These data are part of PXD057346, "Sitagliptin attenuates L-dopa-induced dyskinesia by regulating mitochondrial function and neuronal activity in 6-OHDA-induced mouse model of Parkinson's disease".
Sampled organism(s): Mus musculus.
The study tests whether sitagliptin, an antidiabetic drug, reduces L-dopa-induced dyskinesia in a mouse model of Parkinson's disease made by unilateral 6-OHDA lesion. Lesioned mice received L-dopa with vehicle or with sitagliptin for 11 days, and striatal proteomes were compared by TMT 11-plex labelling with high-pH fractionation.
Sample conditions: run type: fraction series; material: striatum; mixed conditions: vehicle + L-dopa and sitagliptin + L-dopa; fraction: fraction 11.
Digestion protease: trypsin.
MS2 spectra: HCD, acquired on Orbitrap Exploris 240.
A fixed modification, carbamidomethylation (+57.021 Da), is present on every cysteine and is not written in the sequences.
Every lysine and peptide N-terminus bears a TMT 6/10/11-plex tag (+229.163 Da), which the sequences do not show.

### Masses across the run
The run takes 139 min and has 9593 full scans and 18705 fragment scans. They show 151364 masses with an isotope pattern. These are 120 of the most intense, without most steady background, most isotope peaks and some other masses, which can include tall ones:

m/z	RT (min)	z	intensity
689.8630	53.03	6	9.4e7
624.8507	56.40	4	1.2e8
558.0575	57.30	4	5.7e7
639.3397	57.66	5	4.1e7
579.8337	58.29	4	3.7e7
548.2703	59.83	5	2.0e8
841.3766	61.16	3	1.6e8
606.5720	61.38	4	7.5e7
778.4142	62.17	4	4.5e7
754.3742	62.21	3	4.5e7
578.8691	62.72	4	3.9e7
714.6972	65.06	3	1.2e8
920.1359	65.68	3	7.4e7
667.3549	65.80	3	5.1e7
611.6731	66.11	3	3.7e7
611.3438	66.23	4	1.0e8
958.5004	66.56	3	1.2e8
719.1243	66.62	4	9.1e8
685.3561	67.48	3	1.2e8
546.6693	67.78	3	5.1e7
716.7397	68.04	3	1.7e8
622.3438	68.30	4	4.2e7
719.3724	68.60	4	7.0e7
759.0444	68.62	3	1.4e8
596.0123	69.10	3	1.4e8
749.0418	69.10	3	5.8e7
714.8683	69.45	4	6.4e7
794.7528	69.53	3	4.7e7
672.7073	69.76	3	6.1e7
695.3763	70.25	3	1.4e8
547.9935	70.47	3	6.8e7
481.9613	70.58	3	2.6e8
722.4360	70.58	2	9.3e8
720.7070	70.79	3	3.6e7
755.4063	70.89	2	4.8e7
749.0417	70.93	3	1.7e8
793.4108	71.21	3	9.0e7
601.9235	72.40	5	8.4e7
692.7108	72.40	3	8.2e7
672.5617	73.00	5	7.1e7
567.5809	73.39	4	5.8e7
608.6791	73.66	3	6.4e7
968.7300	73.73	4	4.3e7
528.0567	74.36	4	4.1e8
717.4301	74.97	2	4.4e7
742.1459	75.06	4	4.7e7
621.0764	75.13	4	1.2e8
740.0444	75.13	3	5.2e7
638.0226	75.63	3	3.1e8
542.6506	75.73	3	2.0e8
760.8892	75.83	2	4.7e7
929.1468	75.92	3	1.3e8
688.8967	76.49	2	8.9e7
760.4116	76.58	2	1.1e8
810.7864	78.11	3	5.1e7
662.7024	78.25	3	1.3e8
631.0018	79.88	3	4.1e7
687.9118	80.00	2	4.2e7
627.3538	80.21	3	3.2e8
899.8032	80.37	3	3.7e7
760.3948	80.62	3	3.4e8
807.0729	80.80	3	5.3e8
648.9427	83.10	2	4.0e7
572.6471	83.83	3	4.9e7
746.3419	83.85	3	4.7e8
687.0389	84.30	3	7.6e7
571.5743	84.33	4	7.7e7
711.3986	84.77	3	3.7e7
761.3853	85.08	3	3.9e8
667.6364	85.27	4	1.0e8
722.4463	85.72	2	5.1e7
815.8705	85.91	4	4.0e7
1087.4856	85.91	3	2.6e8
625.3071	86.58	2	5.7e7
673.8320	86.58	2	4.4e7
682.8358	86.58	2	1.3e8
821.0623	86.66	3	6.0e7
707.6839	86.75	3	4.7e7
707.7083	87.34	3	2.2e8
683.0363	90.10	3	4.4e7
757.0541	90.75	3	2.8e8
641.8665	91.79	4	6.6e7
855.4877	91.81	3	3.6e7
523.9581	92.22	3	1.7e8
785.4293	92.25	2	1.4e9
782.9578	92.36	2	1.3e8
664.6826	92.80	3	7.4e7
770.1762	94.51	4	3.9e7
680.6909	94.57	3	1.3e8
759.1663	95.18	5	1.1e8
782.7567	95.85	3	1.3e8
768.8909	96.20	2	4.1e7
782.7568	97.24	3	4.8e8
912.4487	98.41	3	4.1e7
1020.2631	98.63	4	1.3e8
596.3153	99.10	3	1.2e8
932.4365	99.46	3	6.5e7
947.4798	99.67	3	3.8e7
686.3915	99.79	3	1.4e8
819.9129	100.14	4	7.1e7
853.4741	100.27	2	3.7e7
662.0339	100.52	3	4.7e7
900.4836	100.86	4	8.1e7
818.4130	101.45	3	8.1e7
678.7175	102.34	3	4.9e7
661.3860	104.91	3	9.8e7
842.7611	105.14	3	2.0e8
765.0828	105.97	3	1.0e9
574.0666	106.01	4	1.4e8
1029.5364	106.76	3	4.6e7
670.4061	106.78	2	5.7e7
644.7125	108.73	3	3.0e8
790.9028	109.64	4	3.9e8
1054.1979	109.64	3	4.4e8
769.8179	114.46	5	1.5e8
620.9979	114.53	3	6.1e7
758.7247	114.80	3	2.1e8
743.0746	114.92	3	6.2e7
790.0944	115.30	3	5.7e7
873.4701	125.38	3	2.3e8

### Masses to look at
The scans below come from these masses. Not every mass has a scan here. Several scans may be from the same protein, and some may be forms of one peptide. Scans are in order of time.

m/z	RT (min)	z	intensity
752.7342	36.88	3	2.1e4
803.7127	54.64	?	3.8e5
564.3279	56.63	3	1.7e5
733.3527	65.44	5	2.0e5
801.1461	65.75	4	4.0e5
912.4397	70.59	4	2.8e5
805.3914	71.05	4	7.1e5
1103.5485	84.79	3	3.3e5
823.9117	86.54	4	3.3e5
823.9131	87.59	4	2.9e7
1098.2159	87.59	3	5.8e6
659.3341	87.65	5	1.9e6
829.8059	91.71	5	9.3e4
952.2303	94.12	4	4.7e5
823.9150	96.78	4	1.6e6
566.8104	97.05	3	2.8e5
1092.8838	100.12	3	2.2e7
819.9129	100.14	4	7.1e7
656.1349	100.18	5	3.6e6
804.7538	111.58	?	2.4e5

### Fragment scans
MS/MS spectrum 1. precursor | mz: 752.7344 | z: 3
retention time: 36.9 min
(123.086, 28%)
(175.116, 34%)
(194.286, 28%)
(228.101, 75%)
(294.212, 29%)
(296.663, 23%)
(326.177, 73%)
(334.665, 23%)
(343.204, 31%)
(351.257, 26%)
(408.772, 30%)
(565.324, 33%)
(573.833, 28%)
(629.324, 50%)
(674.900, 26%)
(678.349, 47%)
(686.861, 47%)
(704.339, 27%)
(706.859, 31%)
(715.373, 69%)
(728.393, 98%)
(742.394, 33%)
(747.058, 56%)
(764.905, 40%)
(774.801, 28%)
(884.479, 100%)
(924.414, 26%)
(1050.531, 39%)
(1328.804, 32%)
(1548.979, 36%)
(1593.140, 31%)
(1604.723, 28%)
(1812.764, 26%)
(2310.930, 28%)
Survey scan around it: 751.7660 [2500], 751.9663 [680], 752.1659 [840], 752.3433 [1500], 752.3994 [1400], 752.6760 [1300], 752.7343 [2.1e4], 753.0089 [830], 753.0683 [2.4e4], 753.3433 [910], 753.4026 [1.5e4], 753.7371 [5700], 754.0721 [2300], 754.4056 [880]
Interpreted peaks:
- y9, 884.479
- y7, 728.393
- y3-NH3, 326.177
- b9 2+, 715.373
- precursor-NH3 3+, 747.058
- y6, 629.324
- b8-NH3 2+, 678.349
- b8 2+, 686.861
- b10 2+, 764.905
- y1, 175.116
- b6 2+, 565.324
- b9-NH3 2+, 706.859
- y3, 343.204
- b1 2+, 294.212
Best candidate: KAWGNNQDGVVASQPAR, 99%
Source protein: Synaptosomal-associated protein 25 (Snap25, P60879)

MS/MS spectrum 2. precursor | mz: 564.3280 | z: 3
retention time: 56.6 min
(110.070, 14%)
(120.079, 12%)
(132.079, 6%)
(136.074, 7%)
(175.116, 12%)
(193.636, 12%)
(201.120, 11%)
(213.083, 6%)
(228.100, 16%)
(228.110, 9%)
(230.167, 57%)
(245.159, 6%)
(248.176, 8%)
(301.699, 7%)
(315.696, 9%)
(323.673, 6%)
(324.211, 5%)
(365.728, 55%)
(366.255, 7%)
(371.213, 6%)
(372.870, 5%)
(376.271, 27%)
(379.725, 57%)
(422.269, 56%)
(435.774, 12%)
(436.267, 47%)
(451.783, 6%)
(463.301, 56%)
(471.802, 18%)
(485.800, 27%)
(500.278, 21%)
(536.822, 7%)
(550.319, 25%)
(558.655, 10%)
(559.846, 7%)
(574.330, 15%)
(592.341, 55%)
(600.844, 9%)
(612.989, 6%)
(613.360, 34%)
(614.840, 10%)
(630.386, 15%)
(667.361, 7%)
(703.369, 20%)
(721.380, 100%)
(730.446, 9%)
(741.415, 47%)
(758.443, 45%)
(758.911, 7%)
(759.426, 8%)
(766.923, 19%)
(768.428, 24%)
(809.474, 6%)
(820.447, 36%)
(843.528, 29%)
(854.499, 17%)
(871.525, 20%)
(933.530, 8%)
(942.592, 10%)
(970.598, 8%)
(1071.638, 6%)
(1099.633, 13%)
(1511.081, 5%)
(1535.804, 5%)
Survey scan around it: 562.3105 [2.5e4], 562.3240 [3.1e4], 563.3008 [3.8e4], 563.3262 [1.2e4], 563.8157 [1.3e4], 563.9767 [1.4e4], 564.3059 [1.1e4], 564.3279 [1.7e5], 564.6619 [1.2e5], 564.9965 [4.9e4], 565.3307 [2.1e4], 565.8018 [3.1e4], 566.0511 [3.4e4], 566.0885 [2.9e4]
Interpreted peaks:
- y4, 721.380
- b4 2+, 379.725
- cleaved tag, 230.167
- y2, 463.301
- y3, 592.341
- b5 2+, 436.267
- b4-NH3, 741.415
- b4, 758.443
- y5, 820.447
- b3-NH3, 613.360
- a5, 843.528
- y1, 376.271
- b6 2+, 485.800
- b7 2+, 550.319
- b2-NH3, 500.278
- b5, 871.525
- y4-H2O, 703.369
- b5-NH3, 854.499
- y3-H2O, 574.330
- b3, 630.386
- b7, 1099.633
- b1 2+, 193.636
- precursor-NH3 3+, 558.655
- b8 2+, 614.840
- a6, 942.592
- a4, 730.446
- b3 2+, 315.696
- y6, 933.530
- b6, 970.598
- b4-NH3 2+, 371.213
- a7, 1071.638
Best candidate: RMLQLVEESK, 99%
Source protein: Synaptosomal-associated protein 25 (Snap25, P60879)

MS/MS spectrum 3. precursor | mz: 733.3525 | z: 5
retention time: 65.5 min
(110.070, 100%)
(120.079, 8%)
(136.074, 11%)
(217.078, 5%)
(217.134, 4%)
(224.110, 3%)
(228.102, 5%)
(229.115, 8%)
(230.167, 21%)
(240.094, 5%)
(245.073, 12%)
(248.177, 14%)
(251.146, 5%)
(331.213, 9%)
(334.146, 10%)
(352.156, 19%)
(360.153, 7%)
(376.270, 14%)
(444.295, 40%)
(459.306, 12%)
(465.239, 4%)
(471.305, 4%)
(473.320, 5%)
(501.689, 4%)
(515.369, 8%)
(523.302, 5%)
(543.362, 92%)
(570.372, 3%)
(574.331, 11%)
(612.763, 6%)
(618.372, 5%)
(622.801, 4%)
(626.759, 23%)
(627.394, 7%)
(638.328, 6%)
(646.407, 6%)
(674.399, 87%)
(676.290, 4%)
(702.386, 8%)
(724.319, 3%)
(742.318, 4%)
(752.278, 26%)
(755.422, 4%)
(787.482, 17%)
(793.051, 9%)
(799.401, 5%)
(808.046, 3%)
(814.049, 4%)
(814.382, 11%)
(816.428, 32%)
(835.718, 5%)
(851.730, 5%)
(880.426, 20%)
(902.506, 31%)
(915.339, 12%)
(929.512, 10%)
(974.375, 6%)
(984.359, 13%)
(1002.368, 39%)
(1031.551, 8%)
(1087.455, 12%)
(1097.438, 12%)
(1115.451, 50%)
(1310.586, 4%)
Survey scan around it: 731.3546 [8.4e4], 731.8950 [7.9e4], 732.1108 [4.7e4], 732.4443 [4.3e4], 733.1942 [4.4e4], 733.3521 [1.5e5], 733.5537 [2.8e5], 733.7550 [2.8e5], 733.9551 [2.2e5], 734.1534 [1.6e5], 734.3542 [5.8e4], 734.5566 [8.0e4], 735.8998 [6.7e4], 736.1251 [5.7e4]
Interpreted peaks:
- imm(H), 110.070
- b3, 543.362
- b4, 674.399
- b2, 444.295
- y5-CH4SO, 816.428
- b6, 902.506
- cleaved tag, 230.167
- y5, 880.426
- b5, 787.482
- y1, 376.270
- y2-CH4SO, 459.306
- int DE, 245.073
- y3-CH4SO, 574.331
- y6-CH4SO, 929.512
- b1, 331.213
- a3, 515.369
- y4-CH4SO, 702.386
- int LD, 229.115
- b7, 1031.551
- int MLD, 360.153
- a4, 646.407
- y3, 638.328
- int DE-CO, 217.078
- y2, 523.302
- int HI, 251.146
- y8 2+, 622.801
Best candidate: TLVMLDEQGEQLDRVEEGM(+15.99)NHINQDM(+15.99)K, 90%
Source protein: a variant or close relative of Synaptosomal-associated protein 25 (Snap25, P60879)

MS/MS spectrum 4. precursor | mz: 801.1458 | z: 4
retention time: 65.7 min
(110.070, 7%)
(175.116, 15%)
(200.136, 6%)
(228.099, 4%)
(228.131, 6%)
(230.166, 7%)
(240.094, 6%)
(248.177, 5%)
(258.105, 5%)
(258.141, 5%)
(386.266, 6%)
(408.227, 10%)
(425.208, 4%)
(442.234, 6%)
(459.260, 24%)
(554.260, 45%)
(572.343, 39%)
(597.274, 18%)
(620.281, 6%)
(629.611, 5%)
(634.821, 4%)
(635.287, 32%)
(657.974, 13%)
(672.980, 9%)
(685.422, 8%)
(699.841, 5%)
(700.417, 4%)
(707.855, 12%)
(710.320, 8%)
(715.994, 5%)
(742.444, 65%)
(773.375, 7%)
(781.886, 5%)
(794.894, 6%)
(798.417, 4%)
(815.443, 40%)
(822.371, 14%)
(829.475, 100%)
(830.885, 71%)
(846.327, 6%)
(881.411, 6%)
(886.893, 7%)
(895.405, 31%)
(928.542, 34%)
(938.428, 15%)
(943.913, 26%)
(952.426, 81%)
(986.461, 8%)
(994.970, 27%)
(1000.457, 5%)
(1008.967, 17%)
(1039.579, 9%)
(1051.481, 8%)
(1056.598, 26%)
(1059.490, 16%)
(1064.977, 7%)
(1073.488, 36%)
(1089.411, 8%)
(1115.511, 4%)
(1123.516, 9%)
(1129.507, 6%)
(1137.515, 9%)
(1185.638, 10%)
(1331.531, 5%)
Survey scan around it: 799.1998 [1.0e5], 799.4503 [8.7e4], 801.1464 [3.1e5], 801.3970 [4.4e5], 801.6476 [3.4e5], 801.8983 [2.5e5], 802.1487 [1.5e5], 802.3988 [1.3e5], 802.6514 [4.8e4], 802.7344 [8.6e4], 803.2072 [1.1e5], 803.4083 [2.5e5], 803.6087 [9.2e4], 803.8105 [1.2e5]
Interpreted peaks:
- y8, 829.475
- b14 2+, 952.426
- b12 2+, 830.885
- y7, 742.444
- b12 3+, 554.260
- b5, 815.443
- y5, 572.343
- b16 2+, 1073.488
- y9, 928.542
- b14 3+, 635.287
- b13 2+, 895.405
- y10, 1056.598
- b14-NH3 2+, 943.913
- y4, 459.260
- b13 3+, 597.274
- b15 2+, 1008.967
- y1, 175.116
- b12-NH3 2+, 822.371
- b10 2+, 707.855
- b5 2+, 408.227
- y11, 1185.638
- b17 2+, 1137.515
- b15 3+, 672.980
- y10-NH3, 1039.579
- y6, 685.422
- cleaved tag, 230.166
- b13-NH3 2+, 886.893
- b11 2+, 773.375
- b16-NH3 2+, 1064.977
- int NL, 228.131
- int NL-CO, 200.136
- b1, 386.266
- int EQ-H2O, 240.094
- y4-NH3, 442.234
- int SGI, 258.141
- b16 3+, 715.994
- b15-NH3 2+, 1000.457
- int EQ, 258.105
- b9-NH3 2+, 634.821
- b4, 700.417
- b5-NH3, 798.417
Best candidate: RVTNDARENEMDENLEQVSGIIGNLR, 99%
Source protein: Synaptosomal-associated protein 25 (Snap25, P60879)

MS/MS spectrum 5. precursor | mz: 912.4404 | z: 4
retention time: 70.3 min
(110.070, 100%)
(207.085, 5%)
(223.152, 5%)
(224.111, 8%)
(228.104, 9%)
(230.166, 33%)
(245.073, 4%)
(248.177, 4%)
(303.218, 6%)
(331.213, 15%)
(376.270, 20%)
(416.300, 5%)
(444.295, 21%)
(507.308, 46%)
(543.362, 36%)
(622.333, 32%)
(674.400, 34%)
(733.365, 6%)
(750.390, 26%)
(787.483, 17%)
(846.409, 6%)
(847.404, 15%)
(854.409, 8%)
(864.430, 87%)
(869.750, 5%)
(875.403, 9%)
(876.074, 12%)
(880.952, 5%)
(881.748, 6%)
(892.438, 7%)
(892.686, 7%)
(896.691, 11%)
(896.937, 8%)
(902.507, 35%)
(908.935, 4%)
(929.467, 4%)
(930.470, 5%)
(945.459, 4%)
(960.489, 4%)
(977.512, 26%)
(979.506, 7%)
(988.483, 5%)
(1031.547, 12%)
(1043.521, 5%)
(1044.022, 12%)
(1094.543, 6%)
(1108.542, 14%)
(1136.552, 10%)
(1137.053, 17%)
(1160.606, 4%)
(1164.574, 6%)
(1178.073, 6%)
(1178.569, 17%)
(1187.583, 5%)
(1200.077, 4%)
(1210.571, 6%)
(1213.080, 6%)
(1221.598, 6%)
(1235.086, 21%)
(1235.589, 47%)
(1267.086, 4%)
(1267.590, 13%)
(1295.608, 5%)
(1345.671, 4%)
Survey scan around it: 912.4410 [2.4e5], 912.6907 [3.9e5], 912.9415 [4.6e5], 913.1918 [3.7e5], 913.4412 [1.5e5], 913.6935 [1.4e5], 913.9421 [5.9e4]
Against scan 3, this peptide measures about 15.99 Da lighter. Shared peaks include that scan's b1, b2, b3, b4, b5, b6, b7 and y1. Moved by the same mass: scan 3's y2 to 507.308, y3 to 622.333, y5 to 864.430.
Interpreted peaks:
- imm(H), 110.070
- y5, 864.430
- y2, 507.308
- b3, 543.362
- b6, 902.507
- b4, 674.400
- cleaved tag, 230.166
- y3, 622.333
- y6, 977.512
- y4, 750.390
- b2, 444.295
- y1, 376.270
- b18 2+ isotope, 1137.053
- b5, 787.483
- y5-NH3, 847.404
- b1, 331.213
- b7, 1031.547
- b18 2+, 1136.552
- a1, 303.218
- y4-NH3, 733.365
- b16 2+, 1043.521
- a2, 416.300
- y6-NH3, 960.489
- b14 2+, 929.467
- b20 2+, 1267.086
- b10, 1345.671
- int DE, 245.073
Best candidate: TLVMLDEQGEQLDRVEEGM(+15.99)NHINQDMK, 99%
Source protein: a variant or close relative of Synaptosomal-associated protein 25 (Snap25, P60879)

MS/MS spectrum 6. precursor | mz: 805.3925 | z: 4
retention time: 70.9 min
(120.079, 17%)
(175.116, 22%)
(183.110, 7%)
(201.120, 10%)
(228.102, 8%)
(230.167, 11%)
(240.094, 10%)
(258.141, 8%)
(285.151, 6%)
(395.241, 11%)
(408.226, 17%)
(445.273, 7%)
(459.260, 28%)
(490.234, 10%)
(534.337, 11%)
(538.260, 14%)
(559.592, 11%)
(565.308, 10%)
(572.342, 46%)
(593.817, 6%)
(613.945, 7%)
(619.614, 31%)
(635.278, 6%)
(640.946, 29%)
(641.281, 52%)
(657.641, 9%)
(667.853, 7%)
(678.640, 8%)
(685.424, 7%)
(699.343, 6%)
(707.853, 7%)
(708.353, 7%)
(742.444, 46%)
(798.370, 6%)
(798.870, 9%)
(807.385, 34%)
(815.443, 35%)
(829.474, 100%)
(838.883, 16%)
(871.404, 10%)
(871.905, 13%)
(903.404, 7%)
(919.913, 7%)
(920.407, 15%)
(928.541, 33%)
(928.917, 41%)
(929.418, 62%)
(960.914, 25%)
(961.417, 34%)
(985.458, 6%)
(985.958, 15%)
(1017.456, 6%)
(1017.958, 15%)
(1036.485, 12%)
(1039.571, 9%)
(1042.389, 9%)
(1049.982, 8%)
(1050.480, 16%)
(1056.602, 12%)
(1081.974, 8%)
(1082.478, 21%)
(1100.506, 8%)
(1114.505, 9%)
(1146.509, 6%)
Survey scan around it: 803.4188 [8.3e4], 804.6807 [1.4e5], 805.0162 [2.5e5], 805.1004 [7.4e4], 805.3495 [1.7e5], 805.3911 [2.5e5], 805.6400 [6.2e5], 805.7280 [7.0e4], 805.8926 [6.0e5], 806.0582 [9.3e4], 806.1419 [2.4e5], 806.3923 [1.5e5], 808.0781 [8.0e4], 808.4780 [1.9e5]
Compared with scan 4, this peptide measures about 16.99 Da heavier. Shared peaks include scan 4's y1, y4, y5, y6, y7, y8, y9 and y10. Shifted by that mass, divided by the ion's charge: that scan's b14 2+ to 960.914, b14 3+ to 640.946, b15 2+ to 1017.456, b15 3+ to 678.640, b16 2+ to 1081.974.
Interpreted peaks:
- y8, 829.474
- b14 3+ isotope, 641.281
- y5, 572.342
- y7, 742.444
- b5, 815.443
- b14 2+ isotope, 961.417
- y9, 928.541
- b14 3+, 640.946
- y4, 459.260
- b14 2+, 960.914
- y1, 175.116
- b5 2+, 408.226
- b12 2+, 838.883
- b15 2+ isotope, 1017.958
- y10, 1056.602
- b12 3+, 559.592
- cleaved tag, 230.167
- int VT, 201.120
- y10-NH3, 1039.571
- b15 3+, 678.640
- b16 2+, 1081.974
- int SGI, 258.141
- b10 2+ isotope, 708.353
- b10 2+, 707.853
- b13 2+, 903.404
- y6, 685.424
- int VT-H2O, 183.110
- b10-NH3 2+, 699.343
- b15 2+, 1017.456
- int IGN, 285.151
Best candidate: RVTNDARENEM(+15.99)DEN(+0.98)LEQVSGIIGNLR, 98%
Source protein: Synaptosomal-associated protein 25 (Snap25, P60879)

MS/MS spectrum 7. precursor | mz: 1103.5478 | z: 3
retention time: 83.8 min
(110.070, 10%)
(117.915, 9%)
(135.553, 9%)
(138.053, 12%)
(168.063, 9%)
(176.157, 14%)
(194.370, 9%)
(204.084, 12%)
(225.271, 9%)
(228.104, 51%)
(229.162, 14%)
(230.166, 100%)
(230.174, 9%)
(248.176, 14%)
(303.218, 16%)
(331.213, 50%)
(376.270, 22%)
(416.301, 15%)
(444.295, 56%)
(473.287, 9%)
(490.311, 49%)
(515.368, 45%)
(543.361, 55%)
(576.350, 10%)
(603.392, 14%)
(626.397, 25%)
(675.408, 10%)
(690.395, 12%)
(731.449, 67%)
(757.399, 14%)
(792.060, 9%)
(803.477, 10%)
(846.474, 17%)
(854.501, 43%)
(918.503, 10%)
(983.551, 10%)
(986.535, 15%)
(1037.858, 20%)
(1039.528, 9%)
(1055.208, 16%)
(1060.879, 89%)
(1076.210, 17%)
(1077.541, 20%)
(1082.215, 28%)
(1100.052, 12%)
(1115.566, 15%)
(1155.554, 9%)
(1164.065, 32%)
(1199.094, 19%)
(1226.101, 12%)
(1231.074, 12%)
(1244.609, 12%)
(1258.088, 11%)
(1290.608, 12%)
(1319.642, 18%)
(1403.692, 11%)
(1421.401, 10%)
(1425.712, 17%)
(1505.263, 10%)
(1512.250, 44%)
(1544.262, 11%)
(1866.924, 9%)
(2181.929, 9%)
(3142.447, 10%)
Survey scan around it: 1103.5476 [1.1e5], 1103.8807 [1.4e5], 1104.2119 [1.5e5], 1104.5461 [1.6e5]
Interpreted peaks:
- cleaved tag, 230.166
- y4, 731.449
- b2, 444.295
- b3, 543.361
- b1, 331.213
- y2, 490.311
- a3, 515.368
- b6-CH4SO, 854.501
- precursor-CH4SO 3+, 1082.215
- b4-CH4SO, 626.397
- y1, 376.270
- b11-CH4SO, 1425.712
- y5, 846.474
- a1, 303.218
- y7-CH4SO, 986.535
- a2, 416.301
- y8-CH4SO, 1115.566
- y3, 603.392
- y9-H2O, 1290.608
- b4, 690.395
- y9-CH4SO, 1244.609
- y10-H2O, 1403.692
- b6, 918.503
- b7-CH4SO, 983.551
- b5, 803.477
- y2-NH3, 473.287
Best candidate: TLVM(+15.99)LDEQGEQLERIEEGM(+15.99)DQINK, 90%
Source protein: Synaptosomal-associated protein 25 (Snap25, P60879)

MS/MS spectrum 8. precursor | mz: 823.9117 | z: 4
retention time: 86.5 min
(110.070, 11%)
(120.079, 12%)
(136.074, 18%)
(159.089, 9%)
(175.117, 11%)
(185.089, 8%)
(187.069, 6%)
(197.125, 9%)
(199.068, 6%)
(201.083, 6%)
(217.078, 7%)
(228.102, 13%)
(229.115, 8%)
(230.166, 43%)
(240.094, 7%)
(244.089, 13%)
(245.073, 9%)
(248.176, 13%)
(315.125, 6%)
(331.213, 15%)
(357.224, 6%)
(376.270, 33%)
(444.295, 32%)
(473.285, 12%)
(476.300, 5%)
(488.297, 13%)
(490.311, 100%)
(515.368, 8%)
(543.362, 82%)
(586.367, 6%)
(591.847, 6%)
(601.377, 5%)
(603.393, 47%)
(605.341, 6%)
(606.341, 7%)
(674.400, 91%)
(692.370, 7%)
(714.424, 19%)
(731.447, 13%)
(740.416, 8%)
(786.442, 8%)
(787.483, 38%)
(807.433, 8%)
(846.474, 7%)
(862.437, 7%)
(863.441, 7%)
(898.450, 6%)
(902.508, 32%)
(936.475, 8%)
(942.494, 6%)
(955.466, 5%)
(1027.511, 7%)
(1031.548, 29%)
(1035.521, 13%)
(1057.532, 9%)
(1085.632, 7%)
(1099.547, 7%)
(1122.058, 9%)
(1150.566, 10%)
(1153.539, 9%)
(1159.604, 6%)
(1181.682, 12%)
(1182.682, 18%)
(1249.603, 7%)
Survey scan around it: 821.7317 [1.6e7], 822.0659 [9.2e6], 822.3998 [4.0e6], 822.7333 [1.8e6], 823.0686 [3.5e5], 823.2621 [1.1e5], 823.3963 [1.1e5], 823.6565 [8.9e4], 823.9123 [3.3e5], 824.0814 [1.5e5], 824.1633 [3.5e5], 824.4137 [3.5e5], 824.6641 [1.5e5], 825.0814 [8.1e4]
Against scan 7, this peptide measures about 16.00 Da lighter. The peaks in common include scan 7's b1, b2, b3, y1, y2, y3, y4 and y5. Moved by the same mass: scan 7's b4 to 674.400, b5 to 787.483, b6 to 902.508.
Interpreted peaks:
- y2, 490.311
- b4, 674.400
- b3, 543.362
- y3, 603.393
- cleaved tag, 230.166
- b5, 787.483
- y1, 376.270
- b2, 444.295
- b6, 902.508
- b7, 1031.548
- y4-NH3, 714.424
- b1, 331.213
- y4, 731.447
- int DQ, 244.089
- y2-NH3, 473.285
- b18 2+, 1150.566
- b16 2+, 1057.532
- int DE, 245.073
- b17 2+, 1122.058
- b14 2+, 936.475
- int LD, 229.115
- a3, 515.368
- int DE-CO, 217.078
- y5, 846.474
- y3-NH3, 586.367
- b8, 1159.604
- int GE, 187.069
- int EQG, 315.125
Best candidate: TLVMLDEQGEQLERIEEGM(+15.99)DQINK, 99%
Source protein: Synaptosomal-associated protein 25 (Snap25, P60879)

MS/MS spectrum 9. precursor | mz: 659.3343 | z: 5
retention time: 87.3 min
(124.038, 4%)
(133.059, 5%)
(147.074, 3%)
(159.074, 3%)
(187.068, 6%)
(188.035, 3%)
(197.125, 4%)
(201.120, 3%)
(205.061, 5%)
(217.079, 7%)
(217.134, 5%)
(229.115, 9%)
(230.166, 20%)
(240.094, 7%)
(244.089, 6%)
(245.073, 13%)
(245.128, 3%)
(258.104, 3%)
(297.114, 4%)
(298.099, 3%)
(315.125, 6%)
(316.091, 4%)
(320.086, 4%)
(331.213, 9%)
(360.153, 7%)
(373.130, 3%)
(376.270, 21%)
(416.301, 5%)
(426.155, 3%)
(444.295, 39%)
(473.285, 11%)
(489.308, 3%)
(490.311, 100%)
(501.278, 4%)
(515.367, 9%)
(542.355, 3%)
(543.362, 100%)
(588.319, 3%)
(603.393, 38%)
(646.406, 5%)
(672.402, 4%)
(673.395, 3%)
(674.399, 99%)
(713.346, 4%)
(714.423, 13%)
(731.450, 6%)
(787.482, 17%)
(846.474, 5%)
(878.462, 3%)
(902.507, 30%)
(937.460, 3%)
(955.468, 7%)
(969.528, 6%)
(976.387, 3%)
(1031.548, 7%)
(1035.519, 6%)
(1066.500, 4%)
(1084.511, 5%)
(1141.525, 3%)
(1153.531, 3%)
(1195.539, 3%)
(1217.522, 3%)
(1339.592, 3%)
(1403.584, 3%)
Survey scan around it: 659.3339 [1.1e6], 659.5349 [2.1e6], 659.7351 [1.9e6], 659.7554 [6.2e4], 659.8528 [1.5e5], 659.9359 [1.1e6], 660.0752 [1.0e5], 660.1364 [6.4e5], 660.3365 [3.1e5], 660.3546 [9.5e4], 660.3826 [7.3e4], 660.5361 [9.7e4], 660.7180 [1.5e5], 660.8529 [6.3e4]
Same neutral mass as scan 8, at another charge. Shared peaks include that scan's b5, b6, b7, y1, y2, y3, y4 and y5.
Interpreted peaks:
- y2, 490.311
- b3, 543.362
- b4, 674.399
- b2, 444.295
- y3, 603.393
- b6, 902.507
- y1, 376.270
- cleaved tag, 230.166
- b5, 787.482
- int DE, 245.073
- y4-NH3, 714.423
- y2-NH3, 473.285
- b1, 331.213
- int LD, 229.115
- a3, 515.367
- int DE-CO, 217.079
- int EQ-H2O, 240.094
- b7, 1031.548
- int MLD, 360.153
- int DQ, 244.089
- int EQG, 315.125
- y4, 731.450
- int GE, 187.068
- a4, 646.406
- y5, 846.474
- int ML-CO, 217.134
- a2, 416.301
- int GM(+15.99), 205.061
- int GM(+15.99)D, 320.086
- int EQG-H2O, 297.114
- int GE-CO, 159.074
- int ML, 245.128
- int LD-CO, 201.120
- int EQ, 258.104
- int DEQ, 373.130
Best candidate: TLVMLDEQGEQLERIEEGM(+15.99)DQINK, 99%
Source protein: Synaptosomal-associated protein 25 (Snap25, P60879)

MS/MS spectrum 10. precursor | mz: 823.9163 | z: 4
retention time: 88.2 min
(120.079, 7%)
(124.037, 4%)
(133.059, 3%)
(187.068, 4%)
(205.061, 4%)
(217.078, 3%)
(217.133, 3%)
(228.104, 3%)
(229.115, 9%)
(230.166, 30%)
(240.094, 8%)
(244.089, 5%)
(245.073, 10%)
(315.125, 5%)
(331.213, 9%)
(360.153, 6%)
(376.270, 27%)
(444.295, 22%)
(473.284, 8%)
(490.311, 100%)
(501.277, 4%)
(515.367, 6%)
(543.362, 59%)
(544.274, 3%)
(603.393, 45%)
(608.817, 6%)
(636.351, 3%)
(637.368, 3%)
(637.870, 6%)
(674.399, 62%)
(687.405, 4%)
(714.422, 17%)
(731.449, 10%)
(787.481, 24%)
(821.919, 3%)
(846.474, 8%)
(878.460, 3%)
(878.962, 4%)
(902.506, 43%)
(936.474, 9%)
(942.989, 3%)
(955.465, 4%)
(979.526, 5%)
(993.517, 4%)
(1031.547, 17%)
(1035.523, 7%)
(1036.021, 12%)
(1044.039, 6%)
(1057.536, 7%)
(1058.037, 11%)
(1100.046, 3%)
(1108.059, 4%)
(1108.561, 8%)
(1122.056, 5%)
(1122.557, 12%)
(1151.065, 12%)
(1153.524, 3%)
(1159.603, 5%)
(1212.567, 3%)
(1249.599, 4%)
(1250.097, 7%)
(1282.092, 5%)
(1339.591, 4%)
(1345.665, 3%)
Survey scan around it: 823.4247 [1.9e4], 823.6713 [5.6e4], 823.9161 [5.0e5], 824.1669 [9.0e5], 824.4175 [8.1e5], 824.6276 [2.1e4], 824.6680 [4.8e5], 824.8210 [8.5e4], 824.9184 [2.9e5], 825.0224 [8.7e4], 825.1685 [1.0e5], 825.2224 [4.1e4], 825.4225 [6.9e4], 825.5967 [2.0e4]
The same neutral mass as scan 9, in a different charge state. Shared peaks include that scan's b5, b6, b7, y1, y2, y3, y4 and y5.
Interpreted peaks:
- y2, 490.311
- b4, 674.399
- b3, 543.362
- y3, 603.393
- b6, 902.506
- cleaved tag, 230.166
- y1, 376.270
- b5, 787.481
- b2, 444.295
- b7, 1031.547
- y4-NH3, 714.422
- b17 2+ isotope, 1122.557
- b16 2+ isotope, 1058.037
- int DE, 245.073
- y4, 731.449
- b14 2+, 936.474
- b1, 331.213
- int LD, 229.115
- y2-NH3, 473.284
- y5, 846.474
- b16 2+, 1057.536
- int MLD, 360.153
- a3, 515.367
- b8, 1159.603
- int DQ, 244.089
- int EQG, 315.125
- b17 2+, 1122.056
- int GE, 187.068
- int GM(+15.99), 205.061
- int DE-CO, 217.078
- b10, 1345.665
Best candidate: TLVMLDEQGEQLERIEEGM(+15.99)DQINK, 99%
Source protein: Synaptosomal-associated protein 25 (Snap25, P60879)

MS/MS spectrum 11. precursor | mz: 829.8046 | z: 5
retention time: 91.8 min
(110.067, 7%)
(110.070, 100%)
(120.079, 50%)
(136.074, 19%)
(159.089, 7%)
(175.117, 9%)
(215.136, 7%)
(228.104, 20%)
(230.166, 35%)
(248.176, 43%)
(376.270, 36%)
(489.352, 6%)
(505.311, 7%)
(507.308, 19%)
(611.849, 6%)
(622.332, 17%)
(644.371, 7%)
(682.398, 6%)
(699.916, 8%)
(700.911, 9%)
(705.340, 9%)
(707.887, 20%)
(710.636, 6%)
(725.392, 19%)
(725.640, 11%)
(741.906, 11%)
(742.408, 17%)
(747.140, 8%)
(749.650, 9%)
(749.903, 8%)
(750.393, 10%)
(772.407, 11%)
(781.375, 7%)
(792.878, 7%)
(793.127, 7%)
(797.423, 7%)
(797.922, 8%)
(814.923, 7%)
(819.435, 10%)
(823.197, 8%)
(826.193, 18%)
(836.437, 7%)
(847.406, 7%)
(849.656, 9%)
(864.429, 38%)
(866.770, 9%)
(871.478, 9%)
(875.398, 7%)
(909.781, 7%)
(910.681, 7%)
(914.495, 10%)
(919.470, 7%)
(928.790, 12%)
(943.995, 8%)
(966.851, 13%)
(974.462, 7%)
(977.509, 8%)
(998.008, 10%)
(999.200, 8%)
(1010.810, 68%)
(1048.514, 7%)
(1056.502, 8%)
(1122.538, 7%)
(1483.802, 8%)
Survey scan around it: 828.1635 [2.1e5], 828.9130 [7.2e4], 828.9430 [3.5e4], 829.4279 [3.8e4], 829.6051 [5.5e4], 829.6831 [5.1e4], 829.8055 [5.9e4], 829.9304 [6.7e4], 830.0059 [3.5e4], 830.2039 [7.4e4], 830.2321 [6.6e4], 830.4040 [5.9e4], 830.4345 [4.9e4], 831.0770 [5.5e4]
Interpreted peaks:
- imm(H), 110.070
- b25 3+, 1010.810
- y5, 864.429
- y1, 376.270
- cleaved tag, 230.166
- b11 2+, 707.887
- y2, 507.308
- precursor-NH3 5+, 826.193
- y3, 622.332
- b23 3+, 928.790
- b12 2+, 772.407
- y4, 750.393
- b21 3+, 866.770
- y6, 977.509
- b26 3+, 1056.502
- b13 2+, 836.437
- int TL, 215.136
- b22 3+, 909.781
- y5-NH3, 847.406
Best candidate: DAGIRTLVMLDEQGEQLDRVEEGMN(+0.98)HINQDMK with an M+1 precursor, 60%; DAGIRTLVMLDEQGEQ(+0.98)LDRVEEGMNHINQDMK with an M+1 precursor, 15%; DAGIRTLVMLDEQGEQLDRVEEGMNHINQDMK with an M+2 precursor, 15%
Source protein: a variant or close relative of Synaptosomal-associated protein 25 (Snap25, P60879)

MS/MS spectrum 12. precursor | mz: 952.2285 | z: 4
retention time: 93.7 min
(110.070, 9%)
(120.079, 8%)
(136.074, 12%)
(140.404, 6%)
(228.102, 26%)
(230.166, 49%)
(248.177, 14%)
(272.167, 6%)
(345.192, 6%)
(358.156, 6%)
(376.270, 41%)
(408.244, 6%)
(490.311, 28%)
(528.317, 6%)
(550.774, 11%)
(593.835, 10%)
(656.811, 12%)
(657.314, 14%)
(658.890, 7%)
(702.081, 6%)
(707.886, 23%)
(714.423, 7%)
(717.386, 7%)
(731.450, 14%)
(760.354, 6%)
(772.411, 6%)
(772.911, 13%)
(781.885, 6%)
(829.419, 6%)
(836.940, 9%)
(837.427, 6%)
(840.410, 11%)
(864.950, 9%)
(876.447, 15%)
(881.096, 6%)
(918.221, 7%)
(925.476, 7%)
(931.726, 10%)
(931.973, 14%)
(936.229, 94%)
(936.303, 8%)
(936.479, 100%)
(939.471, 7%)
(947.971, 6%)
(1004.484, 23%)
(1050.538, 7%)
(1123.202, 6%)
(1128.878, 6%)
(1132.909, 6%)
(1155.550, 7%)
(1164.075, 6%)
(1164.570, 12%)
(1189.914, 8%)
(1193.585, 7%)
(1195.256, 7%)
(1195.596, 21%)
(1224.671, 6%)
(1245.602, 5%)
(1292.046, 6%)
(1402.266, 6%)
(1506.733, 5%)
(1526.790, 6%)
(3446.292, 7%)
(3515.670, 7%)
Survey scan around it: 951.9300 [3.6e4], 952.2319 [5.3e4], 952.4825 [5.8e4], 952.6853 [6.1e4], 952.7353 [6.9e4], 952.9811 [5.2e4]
Interpreted peaks:
- cleaved tag, 230.166
- y1, 376.270
- y2, 490.311
- b11 2+, 707.886
- y4, 731.450
- b12 2+ isotope, 772.911
- b9 2+, 593.835
- b14 2+, 864.950
- y7, 1050.538
- y4-NH3, 714.423
- b12 2+, 772.411
- b8 2+, 528.317
- b12-NH3, 1526.790
- b1, 345.192
Best candidate: DAGIRTLVMLDEQGEQLERIEEGM(+15.99)DQINK with an M+1 precursor, 80%; DAGIRTLVMLDEQGEQ(+0.98)LERIEEGM(+15.99)DQINK, 5%
Source protein: Synaptosomal-associated protein 25 (Snap25, P60879)

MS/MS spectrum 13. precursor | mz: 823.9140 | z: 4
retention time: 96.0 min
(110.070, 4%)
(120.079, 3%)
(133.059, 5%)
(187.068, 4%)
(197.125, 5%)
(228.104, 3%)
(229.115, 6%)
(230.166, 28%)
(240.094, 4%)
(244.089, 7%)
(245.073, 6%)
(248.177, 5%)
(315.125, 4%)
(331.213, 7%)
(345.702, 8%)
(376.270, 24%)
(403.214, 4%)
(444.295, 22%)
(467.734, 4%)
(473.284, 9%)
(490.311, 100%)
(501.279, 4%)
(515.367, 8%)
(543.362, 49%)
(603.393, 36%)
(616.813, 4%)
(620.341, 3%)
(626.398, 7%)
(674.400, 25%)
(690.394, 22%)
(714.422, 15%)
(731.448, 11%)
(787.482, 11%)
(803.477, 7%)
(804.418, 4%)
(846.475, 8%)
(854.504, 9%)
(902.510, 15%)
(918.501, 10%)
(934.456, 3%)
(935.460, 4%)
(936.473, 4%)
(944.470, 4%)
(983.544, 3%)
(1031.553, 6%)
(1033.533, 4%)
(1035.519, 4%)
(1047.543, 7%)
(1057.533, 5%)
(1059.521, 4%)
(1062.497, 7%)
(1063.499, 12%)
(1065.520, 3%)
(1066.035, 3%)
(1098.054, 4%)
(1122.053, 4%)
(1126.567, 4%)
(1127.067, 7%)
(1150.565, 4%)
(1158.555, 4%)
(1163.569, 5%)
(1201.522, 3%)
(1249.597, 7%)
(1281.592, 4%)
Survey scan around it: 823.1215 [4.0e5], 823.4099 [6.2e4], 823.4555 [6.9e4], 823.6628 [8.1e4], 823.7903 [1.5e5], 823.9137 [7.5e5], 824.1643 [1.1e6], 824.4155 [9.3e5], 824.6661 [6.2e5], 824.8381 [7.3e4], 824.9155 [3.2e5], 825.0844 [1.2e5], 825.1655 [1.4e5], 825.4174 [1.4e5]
The same neutral mass as scan 9, in a different charge state, but 9 min later. A modification may sit on another residue here, which would move the fragments between the two sites. Recurring here: scan 9's b1, b2, b3, y1, y2, y3, y4 and y5.
Interpreted peaks:
- y2, 490.311
- b3, 543.362
- y3, 603.393
- cleaved tag, 230.166
- y1, 376.270
- b2, 444.295
- b4, 690.394
- y4-NH3, 714.422
- y4, 731.448
- b6, 918.501
- b6-CH4SO, 854.504
- y2-NH3, 473.284
- a3, 515.367
- y5, 846.475
- b1, 331.213
- int DQ, 244.089
- b7, 1047.543
- b4-CH4SO, 626.398
- b5, 803.477
- int DE, 245.073
- int LD, 229.115
- y8, 1163.569
- b20 2+, 1281.592
- int GE, 187.068
- y16 2+, 1059.521
- b14 2+, 944.470
- int EQG, 315.125
- b18 2+, 1158.555
- b14-H2O 2+, 935.460
- b7-CH4SO, 983.544
Best candidate: TLVM(+15.99)LDEQGEQLERIEEGMDQINK, 98%
Source protein: Synaptosomal-associated protein 25 (Snap25, P60879)

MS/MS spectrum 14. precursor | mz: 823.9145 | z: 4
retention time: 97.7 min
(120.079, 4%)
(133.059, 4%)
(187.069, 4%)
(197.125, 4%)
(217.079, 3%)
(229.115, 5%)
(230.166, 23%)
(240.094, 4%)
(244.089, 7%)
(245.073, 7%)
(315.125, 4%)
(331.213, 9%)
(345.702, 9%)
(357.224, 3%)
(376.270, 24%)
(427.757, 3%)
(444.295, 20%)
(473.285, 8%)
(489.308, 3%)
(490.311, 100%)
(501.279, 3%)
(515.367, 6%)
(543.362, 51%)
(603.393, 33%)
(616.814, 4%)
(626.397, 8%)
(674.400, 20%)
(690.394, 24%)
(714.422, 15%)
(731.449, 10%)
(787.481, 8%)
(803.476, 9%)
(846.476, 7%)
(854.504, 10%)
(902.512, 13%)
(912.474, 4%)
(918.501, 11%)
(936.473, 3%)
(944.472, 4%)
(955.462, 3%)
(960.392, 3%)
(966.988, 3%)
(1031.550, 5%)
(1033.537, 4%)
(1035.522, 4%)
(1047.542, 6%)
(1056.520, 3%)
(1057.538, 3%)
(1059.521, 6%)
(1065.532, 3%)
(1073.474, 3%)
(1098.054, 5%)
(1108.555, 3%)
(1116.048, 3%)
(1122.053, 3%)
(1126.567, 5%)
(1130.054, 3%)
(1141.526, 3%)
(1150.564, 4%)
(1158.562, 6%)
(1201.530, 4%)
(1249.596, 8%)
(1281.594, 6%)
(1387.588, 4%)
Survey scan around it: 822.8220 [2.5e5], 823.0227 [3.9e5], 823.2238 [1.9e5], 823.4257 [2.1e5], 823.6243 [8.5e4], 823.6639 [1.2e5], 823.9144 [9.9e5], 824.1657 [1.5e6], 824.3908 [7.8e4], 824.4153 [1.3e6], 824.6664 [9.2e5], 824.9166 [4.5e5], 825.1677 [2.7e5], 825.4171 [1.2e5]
Same precursor as scan 13, but 2 min later. Shared peaks include scan 13's b18 2+, b20 2+, y1, y2, y3, y4, y5 and y16 2+.
Interpreted peaks:
- y2, 490.311
- b3, 543.362
- y3, 603.393
- b4, 690.394
- y1, 376.270
- cleaved tag, 230.166
- b2, 444.295
- y4-NH3, 714.422
- b6, 918.501
- y4, 731.449
- b6-CH4SO, 854.504
- b1, 331.213
- b5, 803.476
- y2-NH3, 473.285
- b4-CH4SO, 626.397
- int DQ, 244.089
- y5, 846.476
- int DE, 245.073
- a3, 515.367
- y16 2+, 1059.521
- b20 2+, 1281.594
- b7, 1047.542
- b18 2+, 1158.562
- int LD, 229.115
- int EQG, 315.125
- int GE, 187.069
- b14 2+, 944.472
- b16 2+, 1065.532
- b17 2+, 1130.054
- b16-H2O 2+, 1056.520
- int DE-CO, 217.079
Best candidate: TLVM(+15.99)LDEQGEQLERIEEGMDQINK, 99%
Source protein: Synaptosomal-associated protein 25 (Snap25, P60879)

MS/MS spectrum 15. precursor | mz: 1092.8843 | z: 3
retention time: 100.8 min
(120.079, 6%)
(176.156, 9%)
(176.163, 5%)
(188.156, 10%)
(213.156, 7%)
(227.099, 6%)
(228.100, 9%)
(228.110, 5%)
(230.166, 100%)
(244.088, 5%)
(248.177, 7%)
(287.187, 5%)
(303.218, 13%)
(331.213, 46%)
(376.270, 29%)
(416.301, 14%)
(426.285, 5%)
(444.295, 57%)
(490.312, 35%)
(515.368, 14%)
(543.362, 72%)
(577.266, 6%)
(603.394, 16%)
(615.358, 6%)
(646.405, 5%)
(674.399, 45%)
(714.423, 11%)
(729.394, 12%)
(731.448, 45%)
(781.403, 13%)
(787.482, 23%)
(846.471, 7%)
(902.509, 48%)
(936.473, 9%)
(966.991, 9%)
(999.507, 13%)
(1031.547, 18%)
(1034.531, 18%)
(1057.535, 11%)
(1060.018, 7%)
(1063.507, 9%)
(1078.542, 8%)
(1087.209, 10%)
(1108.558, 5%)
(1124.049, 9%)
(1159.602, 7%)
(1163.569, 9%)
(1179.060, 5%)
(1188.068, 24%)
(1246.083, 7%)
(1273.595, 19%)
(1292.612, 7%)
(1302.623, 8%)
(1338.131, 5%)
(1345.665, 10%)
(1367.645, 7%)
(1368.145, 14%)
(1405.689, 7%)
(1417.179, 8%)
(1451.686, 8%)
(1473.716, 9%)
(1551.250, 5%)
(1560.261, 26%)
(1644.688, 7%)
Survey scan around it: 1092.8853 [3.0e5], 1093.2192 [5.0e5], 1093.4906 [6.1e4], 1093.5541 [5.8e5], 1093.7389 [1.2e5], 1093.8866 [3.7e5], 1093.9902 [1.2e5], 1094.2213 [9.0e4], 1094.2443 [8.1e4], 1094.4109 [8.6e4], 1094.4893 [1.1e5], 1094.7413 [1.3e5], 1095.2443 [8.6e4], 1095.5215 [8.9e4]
Compared with scan 8, this peptide measures about 15.99 Da lighter. Recurring here: scan 8's b8, b14 2+, b16 2+, y1, y2, y3, y4 and y5.
Interpreted peaks:
- cleaved tag, 230.166
- b3, 543.362
- b2, 444.295
- b6, 902.509
- b1, 331.213
- b4, 674.399
- y4, 731.448
- y2, 490.312
- y1, 376.270
- y18 2+, 1188.068
- b5, 787.482
- b20 2+, 1273.595
- y7, 1034.531
- b7, 1031.547
- y3, 603.394
- y21 2+ isotope, 1368.145
- a2, 416.301
- a3, 515.368
- a1, 303.218
- y11 2+, 781.403
- y4-NH3, 714.423
- b16 2+, 1057.535
- b10, 1345.665
- precursor-NH3 3+, 1087.209
- y8, 1163.569
- y23 2+, 1473.716
- b14 2+, 936.473
- y22 2+, 1417.179
- b8, 1159.602
- y10, 1405.689
- y5, 846.471
- int LV, 213.156
- y9, 1292.612
- y21 2+, 1367.645
- int DQ, 244.088
- a4, 646.405
- y18-H2O 2+, 1179.060
- b2-H2O, 426.285
Best candidate: TLVMLDEQGEQLERIEEGMDQINK, 99%
Source protein: Synaptosomal-associated protein 25 (Snap25, P60879)

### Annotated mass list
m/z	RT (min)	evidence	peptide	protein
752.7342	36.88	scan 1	KAWGNNQDGVVASQPAR	Snap25
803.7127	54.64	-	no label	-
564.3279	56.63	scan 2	RMLQLVEESK	Snap25
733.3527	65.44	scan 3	TLVMLDEQGEQLDRVEEGM(+15.99)NHINQDM(+15.99)K	a variant or close relative of Snap25
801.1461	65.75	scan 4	RVTNDARENEMDENLEQVSGIIGNLR	Snap25
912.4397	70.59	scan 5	TLVMLDEQGEQLDRVEEGM(+15.99)NHINQDMK	a variant or close relative of Snap25
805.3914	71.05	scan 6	RVTNDARENEM(+15.99)DEN(+0.98)LEQVSGIIGNLR	Snap25
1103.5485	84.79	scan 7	TLVM(+15.99)LDEQGEQLERIEEGM(+15.99)DQINK	Snap25
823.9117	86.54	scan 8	TLVMLDEQGEQLERIEEGM(+15.99)DQINK	Snap25
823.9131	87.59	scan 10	TLVMLDEQGEQLERIEEGM(+15.99)DQINK	Snap25
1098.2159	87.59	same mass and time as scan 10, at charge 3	TLVMLDEQGEQLERIEEGM(+15.99)DQINK	Snap25
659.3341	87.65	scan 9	TLVMLDEQGEQLERIEEGM(+15.99)DQINK	Snap25
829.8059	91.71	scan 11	DAGIRTLVMLDEQGEQLDRVEEGMN(+0.98)HINQDMK with an M+1 precursor (uncertain)	a variant or close relative of Snap25
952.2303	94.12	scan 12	DAGIRTLVMLDEQGEQLERIEEGM(+15.99)DQINK with an M+1 precursor (uncertain)	Snap25
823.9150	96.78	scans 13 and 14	TLVM(+15.99)LDEQGEQLERIEEGMDQINK	Snap25
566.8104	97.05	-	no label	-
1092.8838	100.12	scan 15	TLVMLDEQGEQLERIEEGMDQINK	Snap25
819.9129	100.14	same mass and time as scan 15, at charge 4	TLVMLDEQGEQLERIEEGMDQINK	Snap25
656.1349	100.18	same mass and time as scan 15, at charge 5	TLVMLDEQGEQLERIEEGMDQINK	Snap25
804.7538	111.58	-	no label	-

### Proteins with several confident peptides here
- Scans 1, 2, 3, 4, 5, 6, 7, 8, 9, 10, 11, 12, 13, 14 and 15: 7 peptides of Synaptosomal-associated protein 25 (Snap25, P60879) or of its close relatives.